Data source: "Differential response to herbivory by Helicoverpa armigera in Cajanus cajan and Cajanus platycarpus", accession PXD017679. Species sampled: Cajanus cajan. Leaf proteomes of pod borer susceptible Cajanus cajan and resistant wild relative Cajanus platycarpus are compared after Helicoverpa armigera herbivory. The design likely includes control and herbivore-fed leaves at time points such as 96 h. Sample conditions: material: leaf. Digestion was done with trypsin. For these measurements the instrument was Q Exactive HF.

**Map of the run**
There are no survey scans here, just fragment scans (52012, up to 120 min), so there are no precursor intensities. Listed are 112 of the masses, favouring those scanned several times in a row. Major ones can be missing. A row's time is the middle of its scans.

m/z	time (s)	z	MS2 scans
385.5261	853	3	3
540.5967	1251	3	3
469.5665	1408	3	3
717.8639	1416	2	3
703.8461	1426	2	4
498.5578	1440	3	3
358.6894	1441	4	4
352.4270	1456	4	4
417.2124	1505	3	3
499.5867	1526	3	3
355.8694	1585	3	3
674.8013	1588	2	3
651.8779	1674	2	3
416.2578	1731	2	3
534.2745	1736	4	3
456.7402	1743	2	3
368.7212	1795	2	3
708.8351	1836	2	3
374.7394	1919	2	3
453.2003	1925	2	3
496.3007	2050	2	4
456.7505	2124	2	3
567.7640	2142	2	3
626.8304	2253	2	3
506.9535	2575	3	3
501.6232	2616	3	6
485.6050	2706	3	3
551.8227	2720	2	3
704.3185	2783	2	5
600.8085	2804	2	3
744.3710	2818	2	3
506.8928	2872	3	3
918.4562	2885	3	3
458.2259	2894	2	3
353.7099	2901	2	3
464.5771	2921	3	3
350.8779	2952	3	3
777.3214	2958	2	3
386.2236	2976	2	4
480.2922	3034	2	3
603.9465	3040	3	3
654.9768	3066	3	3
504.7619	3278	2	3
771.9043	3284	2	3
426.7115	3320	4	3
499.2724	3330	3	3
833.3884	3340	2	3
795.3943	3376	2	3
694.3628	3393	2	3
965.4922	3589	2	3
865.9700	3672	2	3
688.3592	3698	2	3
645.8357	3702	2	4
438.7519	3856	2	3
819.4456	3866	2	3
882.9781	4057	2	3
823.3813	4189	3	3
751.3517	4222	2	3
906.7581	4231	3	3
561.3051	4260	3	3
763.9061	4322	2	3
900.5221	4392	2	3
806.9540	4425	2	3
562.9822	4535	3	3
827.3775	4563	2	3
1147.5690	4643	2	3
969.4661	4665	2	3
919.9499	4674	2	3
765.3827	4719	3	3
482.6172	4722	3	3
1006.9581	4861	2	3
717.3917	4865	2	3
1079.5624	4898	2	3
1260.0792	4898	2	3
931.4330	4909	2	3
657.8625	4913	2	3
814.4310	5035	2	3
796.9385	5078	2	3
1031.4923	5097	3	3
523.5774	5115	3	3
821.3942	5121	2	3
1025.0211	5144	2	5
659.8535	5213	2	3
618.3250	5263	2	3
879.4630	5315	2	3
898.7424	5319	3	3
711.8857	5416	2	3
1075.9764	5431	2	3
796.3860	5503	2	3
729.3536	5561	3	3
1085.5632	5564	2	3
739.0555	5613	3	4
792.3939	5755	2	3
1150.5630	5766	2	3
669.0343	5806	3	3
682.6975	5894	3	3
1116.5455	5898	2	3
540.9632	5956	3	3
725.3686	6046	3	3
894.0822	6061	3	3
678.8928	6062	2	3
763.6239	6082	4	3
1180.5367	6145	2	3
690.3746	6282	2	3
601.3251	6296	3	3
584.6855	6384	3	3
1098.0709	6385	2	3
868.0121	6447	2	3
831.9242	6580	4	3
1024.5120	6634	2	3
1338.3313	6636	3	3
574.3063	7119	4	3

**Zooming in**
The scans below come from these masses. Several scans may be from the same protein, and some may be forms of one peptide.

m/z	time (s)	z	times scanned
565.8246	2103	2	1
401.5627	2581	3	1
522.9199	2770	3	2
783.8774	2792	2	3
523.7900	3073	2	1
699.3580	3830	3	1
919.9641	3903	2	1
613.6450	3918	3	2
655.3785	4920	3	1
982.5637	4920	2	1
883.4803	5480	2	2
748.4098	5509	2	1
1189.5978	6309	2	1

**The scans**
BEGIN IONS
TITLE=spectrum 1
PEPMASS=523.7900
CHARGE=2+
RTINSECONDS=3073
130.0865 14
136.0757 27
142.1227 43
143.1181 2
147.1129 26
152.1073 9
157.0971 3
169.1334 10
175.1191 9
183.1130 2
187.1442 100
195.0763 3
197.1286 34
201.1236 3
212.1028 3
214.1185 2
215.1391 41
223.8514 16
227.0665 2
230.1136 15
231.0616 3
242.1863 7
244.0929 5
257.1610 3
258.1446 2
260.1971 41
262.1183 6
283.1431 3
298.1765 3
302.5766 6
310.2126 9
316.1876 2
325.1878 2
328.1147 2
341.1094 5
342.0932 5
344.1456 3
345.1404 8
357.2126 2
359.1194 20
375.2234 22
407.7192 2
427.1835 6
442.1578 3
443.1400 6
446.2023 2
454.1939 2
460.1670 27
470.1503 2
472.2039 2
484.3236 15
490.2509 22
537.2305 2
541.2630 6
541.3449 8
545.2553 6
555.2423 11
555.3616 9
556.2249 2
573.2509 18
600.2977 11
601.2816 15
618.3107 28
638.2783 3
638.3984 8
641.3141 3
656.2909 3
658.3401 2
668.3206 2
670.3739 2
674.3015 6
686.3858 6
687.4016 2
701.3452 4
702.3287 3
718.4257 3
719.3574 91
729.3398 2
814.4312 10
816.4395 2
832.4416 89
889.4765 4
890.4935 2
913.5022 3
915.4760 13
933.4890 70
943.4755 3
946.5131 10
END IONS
Top candidate: ITLTQDDLK
Chance of being right: 99%
Protein: ribose-5-phosphate isomerase (KK1_011088, A0A151TXP4)
Marked peaks: 130.0865 = y_1-NH3 | 147.1129 = y_1 | 187.1442 = a_2 | 197.1286 = b_2-H2O | 212.1028 = int TQ-H2O | 215.1391 = b_2 | 230.1136 = int TQ | 231.0616 = int DD | 242.1863 = y_2-H2O | 244.0929 = int QD | 260.1971 = y_2 | 298.1765 = int TLT-H2O | 310.2126 = b_3-H2O | 316.1876 = int TLT | 344.1456 = int DDL | 345.1404 = int TQD | 357.2126 = y_3-H2O | 359.1194 = int QDD | 375.2234 = y_3 | 407.7192 = y_7-H2O^2 | 460.1670 = int TQDD | 472.2039 = int QDDL | 490.2509 = y_4 | 600.2977 = y_5-H2O | 601.2816 = y_5-NH3 | 618.3107 = y_5 | 701.3452 = y_6-H2O | 702.3287 = y_6-NH3 | 719.3574 = y_6 | 814.4312 = y_7-H2O | 832.4416 = y_7 | 915.4760 = y_8-H2O | 933.4890 = y_8

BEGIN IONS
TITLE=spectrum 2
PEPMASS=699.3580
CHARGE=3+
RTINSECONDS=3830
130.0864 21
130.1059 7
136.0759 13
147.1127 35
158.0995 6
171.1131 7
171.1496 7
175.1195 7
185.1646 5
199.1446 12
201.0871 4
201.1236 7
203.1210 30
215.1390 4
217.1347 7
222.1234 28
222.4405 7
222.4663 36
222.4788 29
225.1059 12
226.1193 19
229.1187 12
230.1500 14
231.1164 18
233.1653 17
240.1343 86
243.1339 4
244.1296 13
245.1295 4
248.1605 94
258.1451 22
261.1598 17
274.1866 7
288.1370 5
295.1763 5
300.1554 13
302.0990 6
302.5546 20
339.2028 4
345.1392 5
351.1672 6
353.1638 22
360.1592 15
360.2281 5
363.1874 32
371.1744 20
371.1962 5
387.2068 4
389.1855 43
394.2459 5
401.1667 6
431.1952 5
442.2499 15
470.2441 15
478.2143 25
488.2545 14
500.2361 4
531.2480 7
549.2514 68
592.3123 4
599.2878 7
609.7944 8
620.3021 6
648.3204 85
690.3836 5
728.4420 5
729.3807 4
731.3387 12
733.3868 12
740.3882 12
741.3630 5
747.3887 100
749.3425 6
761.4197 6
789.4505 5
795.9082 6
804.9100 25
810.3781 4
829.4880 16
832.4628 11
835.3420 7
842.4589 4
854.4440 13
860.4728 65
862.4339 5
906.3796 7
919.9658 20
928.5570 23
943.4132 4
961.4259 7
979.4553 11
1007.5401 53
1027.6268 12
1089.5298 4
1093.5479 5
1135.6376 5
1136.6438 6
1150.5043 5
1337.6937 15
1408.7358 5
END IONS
Top candidate: EKMVEAASDKFIVVADDTK
Chance of being right: 99%
Protein: ribose-5-phosphate isomerase (KK1_011088, A0A151TXP4)
Marked peaks: 130.0864 = y_1-NH3 | 147.1127 = y_1 | 171.1131 = int VA | 171.1496 = int VV-CO | 199.1446 = int VV | 201.0871 = int EA | 201.1236 = int VE-CO | 203.1210 = int MV-CO | 229.1187 = int VE | 230.1500 = a_2 | 231.1164 = int MV | 233.1653 = int FI-CO | 240.1343 = b_2-H2O | 244.1296 = int DK | 248.1605 = y_2 | 258.1451 = b_2 | 261.1598 = int FI | 300.1554 = int VEA | 302.0990 = int ADD | 345.1392 = int AASD | 360.1592 = int MVE | 360.2281 = int FIV | 363.1874 = y_3 | 371.1744 = b_3-H2O | 389.1855 = b_3 | 401.1667 = int VADD | 431.1952 = int MVEA | 470.2441 = b_4-H2O | 478.2143 = y_4 | 488.2545 = b_4 | 549.2514 = y_5 | 599.2878 = b_5-H2O | 609.7944 = b_11-H2O^2 | 648.3204 = y_6 | 729.3807 = y_7-H2O | 740.3882 = y_14^2 | 741.3630 = b_7-H2O | 747.3887 = y_7 | 795.9082 = y_15-H2O^2 | 804.9100 = y_15^2 | 842.4589 = y_8-H2O | 854.4440 = y_16^2 | 860.4728 = y_8 | 919.9658 = y_17^2 | 943.4132 = b_9-H2O | 961.4259 = b_9 | 1007.5401 = y_9 | 1089.5298 = b_10 | 1135.6376 = y_10 | 1136.6438 = y_10 iso1 | 1337.6937 = y_12 | 1408.7358 = y_13

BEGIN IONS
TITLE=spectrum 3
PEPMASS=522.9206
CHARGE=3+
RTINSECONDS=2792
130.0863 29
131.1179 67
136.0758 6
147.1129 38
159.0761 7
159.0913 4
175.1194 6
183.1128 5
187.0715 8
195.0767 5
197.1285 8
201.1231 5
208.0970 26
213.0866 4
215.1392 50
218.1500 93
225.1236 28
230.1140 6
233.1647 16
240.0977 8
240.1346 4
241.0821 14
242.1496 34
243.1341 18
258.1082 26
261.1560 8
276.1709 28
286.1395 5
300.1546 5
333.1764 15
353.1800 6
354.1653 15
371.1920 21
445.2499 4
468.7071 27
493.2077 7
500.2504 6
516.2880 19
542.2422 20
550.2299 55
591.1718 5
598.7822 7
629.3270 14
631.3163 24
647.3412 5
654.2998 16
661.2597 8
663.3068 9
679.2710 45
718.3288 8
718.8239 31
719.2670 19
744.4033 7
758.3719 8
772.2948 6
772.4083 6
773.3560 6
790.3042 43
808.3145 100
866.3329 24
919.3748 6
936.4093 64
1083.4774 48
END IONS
Top candidate: LQELFKEEGC(cam)DAK
Chance of being right: 99%
Protein: ribose-5-phosphate isomerase (KK1_011088, A0A151TXP4)
Marked peaks: 130.0863 = y_1-NH3 | 147.1129 = y_1 | 159.0761 = int EG-CO | 187.0715 = int EG | 201.1231 = y_2-NH3 | 215.1392 = int EL-CO | 218.1500 = y_2 | 225.1236 = b_2-NH3 | 230.1140 = int QE-CO | 240.0977 = int QE-H2O | 242.1496 = b_2 | 243.1341 = int EL | 258.1082 = int QE | 276.1709 = int FK | 333.1764 = y_3 | 353.1800 = b_3-H2O | 354.1653 = b_3-NH3 | 371.1920 = b_3 | 468.7071 = y_8^2 | 493.2077 = y_4 | 542.2422 = y_9^2 | 550.2299 = y_5 | 598.7822 = y_10^2 | 654.2998 = y_11-H2O^2 | 661.2597 = y_6-H2O | 663.3068 = y_11^2 | 679.2710 = y_6 | 718.3288 = y_12-H2O^2 | 718.8239 = y_12-NH3^2 | 790.3042 = y_7-H2O | 808.3145 = y_7 | 919.3748 = y_8-NH3 | 936.4093 = y_8 | 1083.4774 = y_9

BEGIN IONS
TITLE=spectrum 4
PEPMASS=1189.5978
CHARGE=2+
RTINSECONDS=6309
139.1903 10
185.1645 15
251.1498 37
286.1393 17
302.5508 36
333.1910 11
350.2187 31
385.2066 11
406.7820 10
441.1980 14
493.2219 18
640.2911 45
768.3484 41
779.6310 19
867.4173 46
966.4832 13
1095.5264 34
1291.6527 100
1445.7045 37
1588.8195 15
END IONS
Top candidate: LVEGLGGSGLAMPVEVVQFC(cam)WK as its M+2 isotope
Chance of being right: 90%
Protein: ribose-5-phosphate isomerase (KK1_011088, A0A151TXP4)
Marked peaks: 185.1645 = a_2 | 286.1393 = int VEG | 333.1910 = y_2 | 493.2219 = y_3 | 640.2911 = y_4 | 768.3484 = y_5 | 867.4173 = y_6 | 966.4832 = y_7 | 1095.5264 = y_8 | 1291.6527 = y_10

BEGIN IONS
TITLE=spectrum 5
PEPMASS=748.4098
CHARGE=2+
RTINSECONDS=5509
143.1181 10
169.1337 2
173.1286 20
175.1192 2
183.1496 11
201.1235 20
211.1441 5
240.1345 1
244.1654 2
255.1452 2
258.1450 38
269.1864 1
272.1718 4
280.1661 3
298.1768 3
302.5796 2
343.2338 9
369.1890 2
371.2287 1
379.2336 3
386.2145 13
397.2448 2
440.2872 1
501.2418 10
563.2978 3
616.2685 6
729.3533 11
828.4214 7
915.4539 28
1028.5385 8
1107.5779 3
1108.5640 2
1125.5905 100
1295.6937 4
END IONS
Top candidate: SLGIPLSVLDDNPR
Chance of being right: 99%
Protein: ribose-5-phosphate isomerase (KK1_011088, A0A151TXP4)
Marked peaks: 173.1286 = a_2 | 175.1192 = y_1 | 183.1496 = int IP-CO | 201.1235 = b_2 | 211.1441 = int IP | 240.1345 = b_3-H2O | 255.1452 = y_2-NH3 | 258.1450 = b_3 | 272.1718 = y_2 | 280.1661 = int PLS-H2O | 298.1768 = int PLS | 343.2338 = a_4 | 369.1890 = y_3-NH3 | 371.2287 = b_4 | 386.2145 = y_3 | 397.2448 = int PLSV | 501.2418 = y_4 | 563.2978 = y_10^2 | 616.2685 = y_5 | 729.3533 = y_6 | 828.4214 = y_7 | 915.4539 = y_8 | 1028.5385 = y_9 | 1107.5779 = y_10-H2O | 1108.5640 = y_10-NH3 | 1125.5905 = y_10 | 1295.6937 = y_12

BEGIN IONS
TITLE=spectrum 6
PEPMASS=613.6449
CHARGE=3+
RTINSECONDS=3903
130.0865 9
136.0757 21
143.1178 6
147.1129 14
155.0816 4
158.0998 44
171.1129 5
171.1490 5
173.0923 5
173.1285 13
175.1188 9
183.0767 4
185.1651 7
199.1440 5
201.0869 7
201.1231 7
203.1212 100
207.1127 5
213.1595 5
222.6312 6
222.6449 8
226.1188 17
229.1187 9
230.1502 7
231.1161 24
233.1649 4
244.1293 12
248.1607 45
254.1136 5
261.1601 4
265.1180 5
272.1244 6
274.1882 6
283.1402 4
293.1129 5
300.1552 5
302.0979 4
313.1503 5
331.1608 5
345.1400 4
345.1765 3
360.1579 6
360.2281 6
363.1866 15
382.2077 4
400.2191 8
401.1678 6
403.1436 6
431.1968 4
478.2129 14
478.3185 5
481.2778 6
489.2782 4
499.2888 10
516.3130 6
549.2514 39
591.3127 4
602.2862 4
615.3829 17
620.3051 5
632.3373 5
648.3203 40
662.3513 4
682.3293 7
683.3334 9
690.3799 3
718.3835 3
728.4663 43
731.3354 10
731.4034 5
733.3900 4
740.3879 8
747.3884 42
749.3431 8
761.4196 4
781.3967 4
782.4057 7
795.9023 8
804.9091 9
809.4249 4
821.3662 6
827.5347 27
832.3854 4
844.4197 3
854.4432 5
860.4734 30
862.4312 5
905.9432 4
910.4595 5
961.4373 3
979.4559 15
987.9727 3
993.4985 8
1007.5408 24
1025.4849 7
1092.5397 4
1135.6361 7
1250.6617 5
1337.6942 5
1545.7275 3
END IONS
Against scan 2, the neutral mass is about 257.14 Da lighter. Shared peaks include that scan's y_7, y_8, y_9, y_10, y_12, y_14^2, y_15^2 and y_16^2. Shifted by that mass: scan 2's b_4 to 231.1161 (b_2 here), b_10 to 832.3854 (b_8 here).
Top candidate: MVEAASDKFIVVADDTK
Chance of being right: 99%
Protein: ribose-5-phosphate isomerase (KK1_011088, A0A151TXP4)
Marked peaks: 130.0865 = y_1-NH3 | 143.1178 = int VA-CO | 147.1129 = y_1 | 171.1129 = int VA | 171.1490 = int VV-CO | 173.0923 = y_3-H2O^2 | 183.0767 = int EA-H2O | 185.1651 = int IV-CO | 199.1440 = int VV | 201.0869 = int EA | 201.1231 = int VE-CO | 203.1212 = a_2 | 213.1595 = int IV | 229.1187 = int VE | 230.1502 = y_2-H2O | 231.1161 = b_2 | 233.1649 = int FI-CO | 244.1293 = int DK | 248.1607 = y_2 | 254.1136 = int EAA-H2O | 261.1601 = int FI | 272.1244 = int EAA | 300.1552 = int VEA | 302.0979 = int ADD | 313.1503 = int SDK-H2O | 331.1608 = int SDK | 345.1400 = int AASD | 345.1765 = y_3-H2O | 360.1579 = b_3 | 360.2281 = int FIV | 363.1866 = y_3 | 401.1678 = int VADD | 403.1436 = int ADDT | 431.1968 = b_4 | 478.2129 = y_4 | 549.2514 = y_5 | 648.3203 = y_6 | 740.3879 = y_14^2 | 747.3884 = y_7 | 795.9023 = y_15-H2O^2 | 804.9091 = y_15^2 | 832.3854 = b_8 | 854.4432 = y_16^2 | 860.4734 = y_8 | 961.4373 = b_9-H2O | 979.4559 = b_9 | 1007.5408 = y_9 | 1092.5397 = b_10 | 1135.6361 = y_10 | 1250.6617 = y_11 | 1337.6942 = y_12

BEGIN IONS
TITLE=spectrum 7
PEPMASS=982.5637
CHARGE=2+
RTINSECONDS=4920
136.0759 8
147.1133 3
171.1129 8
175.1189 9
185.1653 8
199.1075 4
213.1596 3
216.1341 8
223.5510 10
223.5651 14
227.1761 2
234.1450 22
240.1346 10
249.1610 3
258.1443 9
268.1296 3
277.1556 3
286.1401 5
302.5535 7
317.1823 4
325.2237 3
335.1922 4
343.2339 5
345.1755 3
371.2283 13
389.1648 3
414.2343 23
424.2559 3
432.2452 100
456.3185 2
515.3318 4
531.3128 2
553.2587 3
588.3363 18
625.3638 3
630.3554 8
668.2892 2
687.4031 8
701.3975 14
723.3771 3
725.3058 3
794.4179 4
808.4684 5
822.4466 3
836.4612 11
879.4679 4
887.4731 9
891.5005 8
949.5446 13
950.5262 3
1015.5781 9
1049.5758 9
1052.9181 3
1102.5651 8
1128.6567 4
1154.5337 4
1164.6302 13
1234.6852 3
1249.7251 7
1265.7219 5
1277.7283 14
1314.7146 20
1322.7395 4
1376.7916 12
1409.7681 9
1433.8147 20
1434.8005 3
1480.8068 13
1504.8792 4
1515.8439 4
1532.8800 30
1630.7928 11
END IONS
Top candidate: LGSLLASGHLTNIVGVPTSK
Chance of being right: 99%
Protein: ribose-5-phosphate isomerase (KK1_011088, A0A151TXP4)
Marked peaks: 147.1133 = y_1 | 171.1129 = b_2 | 185.1653 = int IV-CO | 199.1075 = int PT | 213.1596 = int IV | 216.1341 = y_2-H2O | 227.1761 = int LL | 234.1450 = y_2 | 240.1346 = b_3-H2O | 258.1443 = b_3 | 268.1296 = int PTS-H2O | 286.1401 = int PTS | 317.1823 = y_3-H2O | 335.1922 = y_3 | 343.2339 = a_4 | 371.2283 = b_4 | 414.2343 = y_4-H2O | 432.2452 = y_4 | 531.3128 = y_5 | 588.3363 = y_6 | 630.3554 = b_13-H2O^2 | 687.4031 = y_7 | 808.4684 = a_9 | 836.4612 = b_9 | 949.5446 = b_10 | 1015.5781 = y_10 | 1128.6567 = y_11 | 1164.6302 = b_12 | 1249.7251 = a_13 | 1265.7219 = y_12 | 1277.7283 = b_13 | 1322.7395 = y_13 | 1376.7916 = b_14 | 1409.7681 = y_14 | 1433.8147 = b_15 | 1480.8068 = y_15 | 1504.8792 = a_16 | 1515.8439 = b_16-NH3 | 1532.8800 = b_16

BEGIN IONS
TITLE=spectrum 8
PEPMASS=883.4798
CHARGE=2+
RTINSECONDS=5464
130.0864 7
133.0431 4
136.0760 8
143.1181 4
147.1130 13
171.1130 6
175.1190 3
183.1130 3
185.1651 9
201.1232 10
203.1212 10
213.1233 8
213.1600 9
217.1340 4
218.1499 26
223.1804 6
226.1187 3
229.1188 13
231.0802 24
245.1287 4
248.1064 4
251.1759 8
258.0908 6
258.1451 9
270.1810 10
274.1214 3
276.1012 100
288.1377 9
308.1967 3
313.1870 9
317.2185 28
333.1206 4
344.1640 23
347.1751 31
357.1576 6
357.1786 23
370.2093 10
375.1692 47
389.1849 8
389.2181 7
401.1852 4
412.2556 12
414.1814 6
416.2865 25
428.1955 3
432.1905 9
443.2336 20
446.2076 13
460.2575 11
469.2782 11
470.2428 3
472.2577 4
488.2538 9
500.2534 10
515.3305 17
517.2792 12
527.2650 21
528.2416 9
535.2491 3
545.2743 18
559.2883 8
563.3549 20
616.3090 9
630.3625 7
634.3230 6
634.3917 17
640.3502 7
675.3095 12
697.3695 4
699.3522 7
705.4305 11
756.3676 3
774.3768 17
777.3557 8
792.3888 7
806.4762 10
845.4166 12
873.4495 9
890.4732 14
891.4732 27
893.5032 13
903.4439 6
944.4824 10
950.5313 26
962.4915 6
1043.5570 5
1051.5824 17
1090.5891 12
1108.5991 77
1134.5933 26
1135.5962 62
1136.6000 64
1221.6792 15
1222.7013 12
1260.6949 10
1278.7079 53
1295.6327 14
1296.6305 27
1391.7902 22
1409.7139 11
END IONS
Top candidate: SGMVLGLGTGSTAAFVVAK
Chance of being right: 99%
Protein: ribose-5-phosphate isomerase (KK1_011088, A0A151TXP4)
Marked peaks: 130.0864 = y_1-NH3 | 143.1181 = int LG-CO | 147.1130 = y_1 | 171.1130 = int LG | 185.1651 = int VL-CO | 201.1232 = y_2-NH3 | 213.1600 = int VL | 218.1499 = y_2 | 248.1064 = a_3 | 258.0908 = b_3-H2O | 270.1810 = int VLG | 276.1012 = b_3 | 288.1377 = int GMV | 317.2185 = y_3 | 347.1751 = a_4 | 357.1576 = b_4-H2O | 375.1692 = b_4 | 389.2181 = int AAFV | 416.2865 = y_4 | 460.2575 = a_5 | 470.2428 = b_5-H2O | 488.2538 = b_5 | 517.2792 = a_6 | 527.2650 = b_6-H2O | 545.2743 = b_6 | 563.3549 = y_5 | 634.3917 = y_6 | 640.3502 = b_7-H2O | 697.3695 = b_8-H2O | 705.4305 = y_7 | 806.4762 = y_8 | 873.4495 = b_10 | 893.5032 = y_9 | 950.5313 = y_10 | 1051.5824 = y_11 | 1090.5891 = y_12-H2O | 1108.5991 = y_12 | 1221.6792 = y_13 | 1260.6949 = y_14-H2O | 1278.7079 = y_14 | 1391.7902 = y_15
Likely interfering peptide: VEQLC(cam)PFPYDLVQR, 2+, precursor 882.44. Ions: 175.1190 = y_1 | 229.1188 = b_2 | 357.1786 = b_3 | 515.3305 = y_4 | 890.4732 = y_7 | 1134.5933 = y_9

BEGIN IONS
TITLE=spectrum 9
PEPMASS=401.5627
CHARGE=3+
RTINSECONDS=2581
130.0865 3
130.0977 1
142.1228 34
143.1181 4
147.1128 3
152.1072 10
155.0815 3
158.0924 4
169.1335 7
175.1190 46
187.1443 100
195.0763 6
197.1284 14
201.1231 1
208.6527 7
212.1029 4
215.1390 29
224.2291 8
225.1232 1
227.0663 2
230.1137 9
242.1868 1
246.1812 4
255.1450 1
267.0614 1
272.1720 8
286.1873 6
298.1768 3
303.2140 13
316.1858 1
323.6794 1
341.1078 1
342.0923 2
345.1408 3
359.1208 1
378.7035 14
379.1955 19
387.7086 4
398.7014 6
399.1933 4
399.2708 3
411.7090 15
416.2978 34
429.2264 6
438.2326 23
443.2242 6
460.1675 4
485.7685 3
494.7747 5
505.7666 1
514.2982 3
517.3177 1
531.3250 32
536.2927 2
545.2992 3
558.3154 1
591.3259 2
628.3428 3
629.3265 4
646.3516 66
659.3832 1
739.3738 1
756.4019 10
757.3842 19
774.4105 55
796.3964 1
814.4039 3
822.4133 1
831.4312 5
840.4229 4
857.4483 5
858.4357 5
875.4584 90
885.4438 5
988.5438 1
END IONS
Compared with scan 1, the neutral mass is about 156.10 Da heavier. Shared peaks include that scan's b_2. Moved by the same mass: that scan's y_1 to 303.2140 (y_2 here), y_2 to 416.2978 (y_3 here), y_3 to 531.3250 (y_4 here), y_4 to 646.3516 (y_5 here), y_5 to 774.4105 (y_6 here).
Top candidate: ITLTQDDLKR
Chance of being right: 99%
Protein: ribose-5-phosphate isomerase (KK1_011088, A0A151TXP4)
Marked peaks: 158.0924 = y_1-NH3 | 175.1190 = y_1 | 187.1443 = a_2 | 197.1284 = b_2-H2O | 208.6527 = y_3^2 | 212.1029 = int TQ-H2O | 215.1390 = b_2 | 230.1137 = int TQ | 242.1868 = int LK | 286.1873 = y_2-NH3 | 298.1768 = int TLT-H2O | 303.2140 = y_2 | 316.1858 = int TLT | 323.6794 = y_5^2 | 345.1408 = int TQD | 359.1208 = int QDD | 378.7035 = y_6-H2O^2 | 379.1955 = y_6-NH3^2 | 387.7086 = y_6^2 | 399.2708 = y_3-NH3 | 416.2978 = y_3 | 429.2264 = y_7-H2O^2 | 438.2326 = y_7^2 | 460.1675 = int TQDD | 485.7685 = y_8-H2O^2 | 494.7747 = y_8^2 | 514.2982 = y_4-NH3 | 531.3250 = y_4 | 536.2927 = y_9-H2O^2 | 545.2992 = y_9^2 | 628.3428 = y_5-H2O | 629.3265 = y_5-NH3 | 646.3516 = y_5 | 756.4019 = y_6-H2O | 757.3842 = y_6-NH3 | 774.4105 = y_6 | 857.4483 = y_7-H2O | 858.4357 = y_7-NH3 | 875.4584 = y_7 | 988.5438 = y_8

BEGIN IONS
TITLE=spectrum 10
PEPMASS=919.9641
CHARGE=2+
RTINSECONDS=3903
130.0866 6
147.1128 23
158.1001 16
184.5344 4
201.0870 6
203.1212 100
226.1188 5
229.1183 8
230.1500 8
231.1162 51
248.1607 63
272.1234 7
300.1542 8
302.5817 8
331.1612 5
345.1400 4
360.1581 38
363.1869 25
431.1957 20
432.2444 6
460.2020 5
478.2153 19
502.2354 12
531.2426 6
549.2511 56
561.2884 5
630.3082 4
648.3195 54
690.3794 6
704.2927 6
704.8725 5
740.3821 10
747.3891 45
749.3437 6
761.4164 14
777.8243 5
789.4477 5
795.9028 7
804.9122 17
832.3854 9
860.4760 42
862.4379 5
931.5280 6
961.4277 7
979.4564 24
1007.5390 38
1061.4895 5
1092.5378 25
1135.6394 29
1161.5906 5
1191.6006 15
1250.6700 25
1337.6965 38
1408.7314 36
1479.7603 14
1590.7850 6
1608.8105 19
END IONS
Same neutral mass as scan 6, in a different charge state and at about the same time. Recurring here: scan 6's y_7, y_8, y_9, y_10, y_11, y_12, y_14^2 and y_15^2.
Top candidate: MVEAASDKFIVVADDTK
Chance of being right: 99%
Protein: ribose-5-phosphate isomerase (KK1_011088, A0A151TXP4)
Marked peaks: 130.0866 = y_1-NH3 | 147.1128 = y_1 | 201.0870 = int EA | 203.1212 = a_2 | 229.1183 = int VE | 230.1500 = y_2-H2O | 231.1162 = b_2 | 248.1607 = y_2 | 272.1234 = int EAA | 300.1542 = int VEA | 331.1612 = int SDK | 345.1400 = int AASD | 360.1581 = b_3 | 363.1869 = y_3 | 431.1957 = b_4 | 460.2020 = y_4-H2O | 478.2153 = y_4 | 502.2354 = b_5 | 531.2426 = y_5-H2O | 549.2511 = y_5 | 630.3082 = y_6-H2O | 648.3195 = y_6 | 704.2927 = b_7 | 704.8725 = y_13^2 | 740.3821 = y_14^2 | 747.3891 = y_7 | 795.9028 = y_15-H2O^2 | 804.9122 = y_15^2 | 832.3854 = b_8 | 860.4760 = y_8 | 979.4564 = b_9 | 1007.5390 = y_9 | 1092.5378 = b_10 | 1135.6394 = y_10 | 1191.6006 = b_11 | 1250.6700 = y_11 | 1337.6965 = y_12 | 1408.7314 = y_13 | 1479.7603 = y_14 | 1608.8105 = y_15

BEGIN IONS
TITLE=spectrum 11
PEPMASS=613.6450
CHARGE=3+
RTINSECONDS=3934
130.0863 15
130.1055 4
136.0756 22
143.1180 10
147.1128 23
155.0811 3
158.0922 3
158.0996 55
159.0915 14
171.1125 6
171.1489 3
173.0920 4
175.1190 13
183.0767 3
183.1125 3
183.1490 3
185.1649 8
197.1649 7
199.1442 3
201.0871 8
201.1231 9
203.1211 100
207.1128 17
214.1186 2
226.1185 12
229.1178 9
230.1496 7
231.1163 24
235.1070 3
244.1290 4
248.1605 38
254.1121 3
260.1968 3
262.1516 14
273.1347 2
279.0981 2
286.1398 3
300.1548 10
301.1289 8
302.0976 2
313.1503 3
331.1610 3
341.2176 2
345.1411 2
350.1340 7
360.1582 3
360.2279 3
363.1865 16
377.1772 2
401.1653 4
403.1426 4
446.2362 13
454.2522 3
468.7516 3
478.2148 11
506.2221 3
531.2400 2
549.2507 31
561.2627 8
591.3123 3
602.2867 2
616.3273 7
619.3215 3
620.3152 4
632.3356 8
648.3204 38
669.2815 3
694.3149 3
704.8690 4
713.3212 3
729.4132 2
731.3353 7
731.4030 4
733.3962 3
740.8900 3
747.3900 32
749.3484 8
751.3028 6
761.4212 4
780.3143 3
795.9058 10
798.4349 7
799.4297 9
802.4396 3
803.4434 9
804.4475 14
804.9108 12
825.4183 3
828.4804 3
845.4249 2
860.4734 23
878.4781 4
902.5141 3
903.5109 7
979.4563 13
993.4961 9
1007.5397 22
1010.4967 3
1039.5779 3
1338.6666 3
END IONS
Same precursor as scan 6. Recurring here: scan 6's y_3, y_4, y_5, y_6, y_7, y_8, y_9 and y_15^2.
Top candidate: MVEAASDKFIVVADDTK
Chance of being right: 99%
Protein: ribose-5-phosphate isomerase (KK1_011088, A0A151TXP4)
Marked peaks: 130.0863 = y_1-NH3 | 143.1180 = int VA-CO | 147.1128 = y_1 | 171.1125 = int VA | 171.1489 = int VV-CO | 173.0920 = y_3-H2O^2 | 183.0767 = int EA-H2O | 199.1442 = int VV | 201.0871 = int EA | 201.1231 = int VE-CO | 203.1211 = a_2 | 229.1178 = int VE | 230.1496 = y_2-H2O | 231.1163 = b_2 | 244.1290 = int DK | 248.1605 = y_2 | 286.1398 = int VAD | 300.1548 = int VEA | 302.0976 = int ADD | 313.1503 = int SDK-H2O | 331.1610 = int SDK | 345.1411 = int AASD | 360.1582 = b_3 | 360.2279 = int FIV | 363.1865 = y_3 | 401.1653 = int VADD | 478.2148 = y_4 | 531.2400 = y_5-H2O | 549.2507 = y_5 | 648.3204 = y_6 | 704.8690 = y_13^2 | 747.3900 = y_7 | 795.9058 = y_15-H2O^2 | 804.9108 = y_15^2 | 860.4734 = y_8 | 979.4563 = b_9 | 1007.5397 = y_9
Likely interfering peptide: AYDFVSQEIR, 2+, precursor 614.30. Ions: 175.1190 = y_1 | 235.1070 = b_2 | 350.1340 = b_3 | 632.3356 = y_5 | 731.4030 = y_6 | 878.4781 = y_7 | 993.4961 = y_8

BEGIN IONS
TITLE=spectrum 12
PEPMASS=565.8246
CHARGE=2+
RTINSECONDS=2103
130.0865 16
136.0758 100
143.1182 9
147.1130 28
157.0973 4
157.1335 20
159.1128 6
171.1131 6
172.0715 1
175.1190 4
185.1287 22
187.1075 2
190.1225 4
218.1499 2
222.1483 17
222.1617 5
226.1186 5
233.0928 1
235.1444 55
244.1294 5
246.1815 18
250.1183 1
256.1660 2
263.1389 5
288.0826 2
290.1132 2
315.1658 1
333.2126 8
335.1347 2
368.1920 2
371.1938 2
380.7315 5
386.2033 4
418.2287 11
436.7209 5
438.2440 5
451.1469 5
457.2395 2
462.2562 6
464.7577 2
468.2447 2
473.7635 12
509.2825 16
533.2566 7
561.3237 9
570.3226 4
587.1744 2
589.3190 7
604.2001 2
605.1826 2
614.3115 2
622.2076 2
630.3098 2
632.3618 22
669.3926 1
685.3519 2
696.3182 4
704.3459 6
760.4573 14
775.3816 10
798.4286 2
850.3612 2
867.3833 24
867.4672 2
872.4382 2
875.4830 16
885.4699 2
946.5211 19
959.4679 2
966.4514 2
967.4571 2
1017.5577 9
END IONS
Top candidate: LAADKAVESVK
Chance of being right: 99%
Protein: ribose-5-phosphate isomerase (KK1_011088, A0A151TXP4)
Marked peaks: 130.0865 = y_1-NH3 | 143.1182 = int AV-CO | 147.1130 = y_1 | 157.1335 = a_2 | 159.1128 = int SV-CO | 171.1131 = int AV | 185.1287 = b_2 | 187.1075 = int SV | 244.1294 = int DK | 246.1815 = y_2 | 256.1660 = b_3 | 315.1658 = int ADK | 333.2126 = y_3 | 371.1938 = b_4 | 380.7315 = y_7^2 | 386.2033 = int AADK | 438.2440 = y_8^2 | 462.2562 = y_4 | 464.7577 = y_9-H2O^2 | 473.7635 = y_9^2 | 509.2825 = y_10^2 | 561.3237 = y_5 | 570.3226 = b_6 | 632.3618 = y_6 | 669.3926 = b_7 | 760.4573 = y_7 | 798.4286 = b_8 | 875.4830 = y_8 | 885.4699 = b_9 | 946.5211 = y_9 | 1017.5577 = y_10

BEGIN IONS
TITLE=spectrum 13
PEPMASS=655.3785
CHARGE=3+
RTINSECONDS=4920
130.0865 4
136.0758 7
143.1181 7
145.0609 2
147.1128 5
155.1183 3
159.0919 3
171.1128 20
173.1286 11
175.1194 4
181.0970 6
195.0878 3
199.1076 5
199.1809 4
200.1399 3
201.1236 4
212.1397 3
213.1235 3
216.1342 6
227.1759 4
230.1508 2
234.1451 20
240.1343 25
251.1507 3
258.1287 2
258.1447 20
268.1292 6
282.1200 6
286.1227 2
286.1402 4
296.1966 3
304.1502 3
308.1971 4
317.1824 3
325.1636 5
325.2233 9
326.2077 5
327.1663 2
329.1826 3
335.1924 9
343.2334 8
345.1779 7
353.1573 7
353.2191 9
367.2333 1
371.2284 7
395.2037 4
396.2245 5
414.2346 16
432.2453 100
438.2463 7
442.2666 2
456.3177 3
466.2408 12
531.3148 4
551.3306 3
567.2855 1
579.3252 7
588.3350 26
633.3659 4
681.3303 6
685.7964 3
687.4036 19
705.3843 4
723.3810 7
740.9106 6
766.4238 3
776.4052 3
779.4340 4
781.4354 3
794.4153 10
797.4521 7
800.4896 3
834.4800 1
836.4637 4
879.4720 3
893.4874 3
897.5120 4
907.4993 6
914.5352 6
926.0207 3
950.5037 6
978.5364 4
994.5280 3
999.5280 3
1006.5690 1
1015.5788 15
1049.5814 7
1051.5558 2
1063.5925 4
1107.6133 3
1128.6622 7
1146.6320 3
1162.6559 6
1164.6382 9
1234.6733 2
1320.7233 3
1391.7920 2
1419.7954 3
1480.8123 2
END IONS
Same neutral mass as scan 7, in a different charge state and at about the same time. Recurring here: that scan's y_3, y_4, y_5, y_6, y_7, y_10, y_11 and y_15.
Top candidate: LGSLLASGHLTNIVGVPTSK
Chance of being right: 99%
Protein: ribose-5-phosphate isomerase (KK1_011088, A0A151TXP4)
Marked peaks: 130.0865 = y_1-NH3 | 143.1181 = a_2 | 145.0609 = int GS | 147.1128 = y_1 | 171.1128 = b_2 | 173.1286 = int SL-CO | 181.0970 = int PT-H2O | 195.0878 = int GH | 199.1076 = int PT | 199.1809 = int LL-CO | 201.1236 = int SL | 216.1342 = y_2-H2O | 227.1759 = int LL | 230.1508 = a_3 | 234.1451 = y_2 | 240.1343 = b_3-H2O | 251.1507 = int HL | 258.1447 = b_3 | 268.1292 = int PTS-H2O | 282.1200 = int SGH | 286.1402 = int PTS | 317.1824 = y_3-H2O | 329.1826 = int LTN | 335.1924 = y_3 | 343.2334 = a_4 | 353.1573 = int ASGH | 353.2191 = b_4-H2O | 371.2284 = b_4 | 395.2037 = int SGHL | 414.2346 = y_4-H2O | 432.2453 = y_4 | 442.2666 = int LTNI | 466.2408 = int HLTN | 531.3148 = y_5 | 588.3350 = y_6 | 633.3659 = y_12^2 | 687.4036 = y_7 | 705.3843 = y_14^2 | 740.9106 = y_15^2 | 797.4521 = y_16^2 | 800.4896 = y_8 | 836.4637 = b_9 | 897.5120 = y_18^2 | 914.5352 = y_9 | 926.0207 = y_19^2 | 1015.5788 = y_10 | 1128.6622 = y_11 | 1146.6320 = b_12-H2O | 1164.6382 = b_12 | 1480.8123 = y_15

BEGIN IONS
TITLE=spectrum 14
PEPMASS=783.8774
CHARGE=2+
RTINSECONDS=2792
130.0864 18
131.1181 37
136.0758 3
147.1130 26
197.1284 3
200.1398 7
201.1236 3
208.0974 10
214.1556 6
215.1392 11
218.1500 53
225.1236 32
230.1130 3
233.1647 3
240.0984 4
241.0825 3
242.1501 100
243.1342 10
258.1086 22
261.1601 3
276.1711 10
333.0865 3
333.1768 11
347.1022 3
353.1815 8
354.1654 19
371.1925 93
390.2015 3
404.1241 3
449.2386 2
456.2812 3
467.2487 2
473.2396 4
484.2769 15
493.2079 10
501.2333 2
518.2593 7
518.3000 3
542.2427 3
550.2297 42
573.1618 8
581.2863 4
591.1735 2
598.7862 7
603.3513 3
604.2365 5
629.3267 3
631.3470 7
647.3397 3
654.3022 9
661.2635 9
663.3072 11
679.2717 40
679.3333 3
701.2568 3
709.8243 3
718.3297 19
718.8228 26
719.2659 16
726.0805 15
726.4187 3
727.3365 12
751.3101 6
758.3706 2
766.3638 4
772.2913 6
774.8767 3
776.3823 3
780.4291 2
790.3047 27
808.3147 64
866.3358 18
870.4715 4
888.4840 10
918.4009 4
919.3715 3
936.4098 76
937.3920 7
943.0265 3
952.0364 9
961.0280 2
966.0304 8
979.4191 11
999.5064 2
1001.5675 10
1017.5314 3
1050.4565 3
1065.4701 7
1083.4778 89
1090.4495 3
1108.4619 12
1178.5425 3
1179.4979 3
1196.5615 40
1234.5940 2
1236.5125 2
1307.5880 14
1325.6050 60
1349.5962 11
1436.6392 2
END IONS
Same neutral mass as scan 3, at another charge and at about the same time. The peaks in common include scan 3's y_5, y_6, y_7, y_8, y_9, y_9^2, y_10^2 and y_11^2.
Top candidate: LQELFKEEGC(cam)DAK
Chance of being right: 99%
Protein: ribose-5-phosphate isomerase (KK1_011088, A0A151TXP4)
Marked peaks: 130.0864 = y_1-NH3 | 147.1130 = y_1 | 200.1398 = y_2-H2O | 201.1236 = y_2-NH3 | 214.1556 = a_2 | 215.1392 = int EL-CO | 218.1500 = y_2 | 225.1236 = b_2-NH3 | 230.1130 = int QE-CO | 233.1647 = int LF-CO | 240.0984 = int QE-H2O | 242.1501 = b_2 | 243.1342 = int EL | 258.1086 = int QE | 261.1601 = int LF | 276.1711 = int FK | 333.0865 = int GC(cam)D | 333.1768 = y_3 | 347.1022 = int EGC(cam) | 353.1815 = b_3-H2O | 354.1654 = b_3-NH3 | 371.1925 = b_3 | 390.2015 = int ELF | 404.1241 = int GC(cam)DA | 456.2812 = a_4 | 467.2487 = b_4-NH3 | 484.2769 = b_4 | 493.2079 = y_4 | 518.2593 = int QELF | 518.3000 = int ELFK | 542.2427 = y_9^2 | 550.2297 = y_5 | 598.7862 = y_10^2 | 603.3513 = a_5 | 631.3470 = b_5 | 654.3022 = y_11-H2O^2 | 661.2635 = y_6-H2O | 663.3072 = y_11^2 | 679.2717 = y_6 | 718.3297 = y_12-H2O^2 | 718.8228 = y_12-NH3^2 | 727.3365 = y_12^2 | 774.8767 = precursor-H2O^2 | 790.3047 = y_7-H2O | 808.3147 = y_7 | 870.4715 = b_7-H2O | 888.4840 = b_7 | 918.4009 = y_8-H2O | 936.4098 = y_8 | 999.5064 = b_8-H2O | 1017.5314 = b_8 | 1065.4701 = y_9-H2O | 1083.4778 = y_9 | 1178.5425 = y_10-H2O | 1196.5615 = y_10 | 1307.5880 = y_11-H2O | 1325.6050 = y_11 | 1349.5962 = b_11 | 1436.6392 = y_12-NH3

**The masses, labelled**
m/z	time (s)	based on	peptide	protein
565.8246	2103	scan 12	LAADKAVESVK	ribose-5-phosphate isomerase (A0A151TXP4)
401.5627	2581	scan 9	ITLTQDDLKR	ribose-5-phosphate isomerase (A0A151TXP4)
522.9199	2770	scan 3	LQELFKEEGC(cam)DAK	ribose-5-phosphate isomerase (A0A151TXP4)
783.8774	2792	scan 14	LQELFKEEGC(cam)DAK	ribose-5-phosphate isomerase (A0A151TXP4)
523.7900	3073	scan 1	ITLTQDDLK	ribose-5-phosphate isomerase (A0A151TXP4)
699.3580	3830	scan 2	EKMVEAASDKFIVVADDTK	ribose-5-phosphate isomerase (A0A151TXP4)
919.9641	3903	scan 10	MVEAASDKFIVVADDTK	ribose-5-phosphate isomerase (A0A151TXP4)
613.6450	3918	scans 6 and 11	MVEAASDKFIVVADDTK	ribose-5-phosphate isomerase (A0A151TXP4)
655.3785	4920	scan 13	LGSLLASGHLTNIVGVPTSK	ribose-5-phosphate isomerase (A0A151TXP4)
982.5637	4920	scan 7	LGSLLASGHLTNIVGVPTSK	ribose-5-phosphate isomerase (A0A151TXP4)
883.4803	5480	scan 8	SGMVLGLGTGSTAAFVVAK	ribose-5-phosphate isomerase (A0A151TXP4)
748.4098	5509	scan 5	SLGIPLSVLDDNPR	ribose-5-phosphate isomerase (A0A151TXP4)
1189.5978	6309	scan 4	LVEGLGGSGLAMPVEVVQFC(cam)WK as its M+2 isotope	ribose-5-phosphate isomerase (A0A151TXP4)

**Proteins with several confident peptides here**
- Scans 1, 2, 3, 4, 5, 6, 7, 8, 9, 10, 11, 12, 13 and 14: 10 peptides of ribose-5-phosphate isomerase (KK1_011088, A0A151TXP4). These scans cover residues 43-102, 110-123, 151-191 and 197-209 of its 278 residues.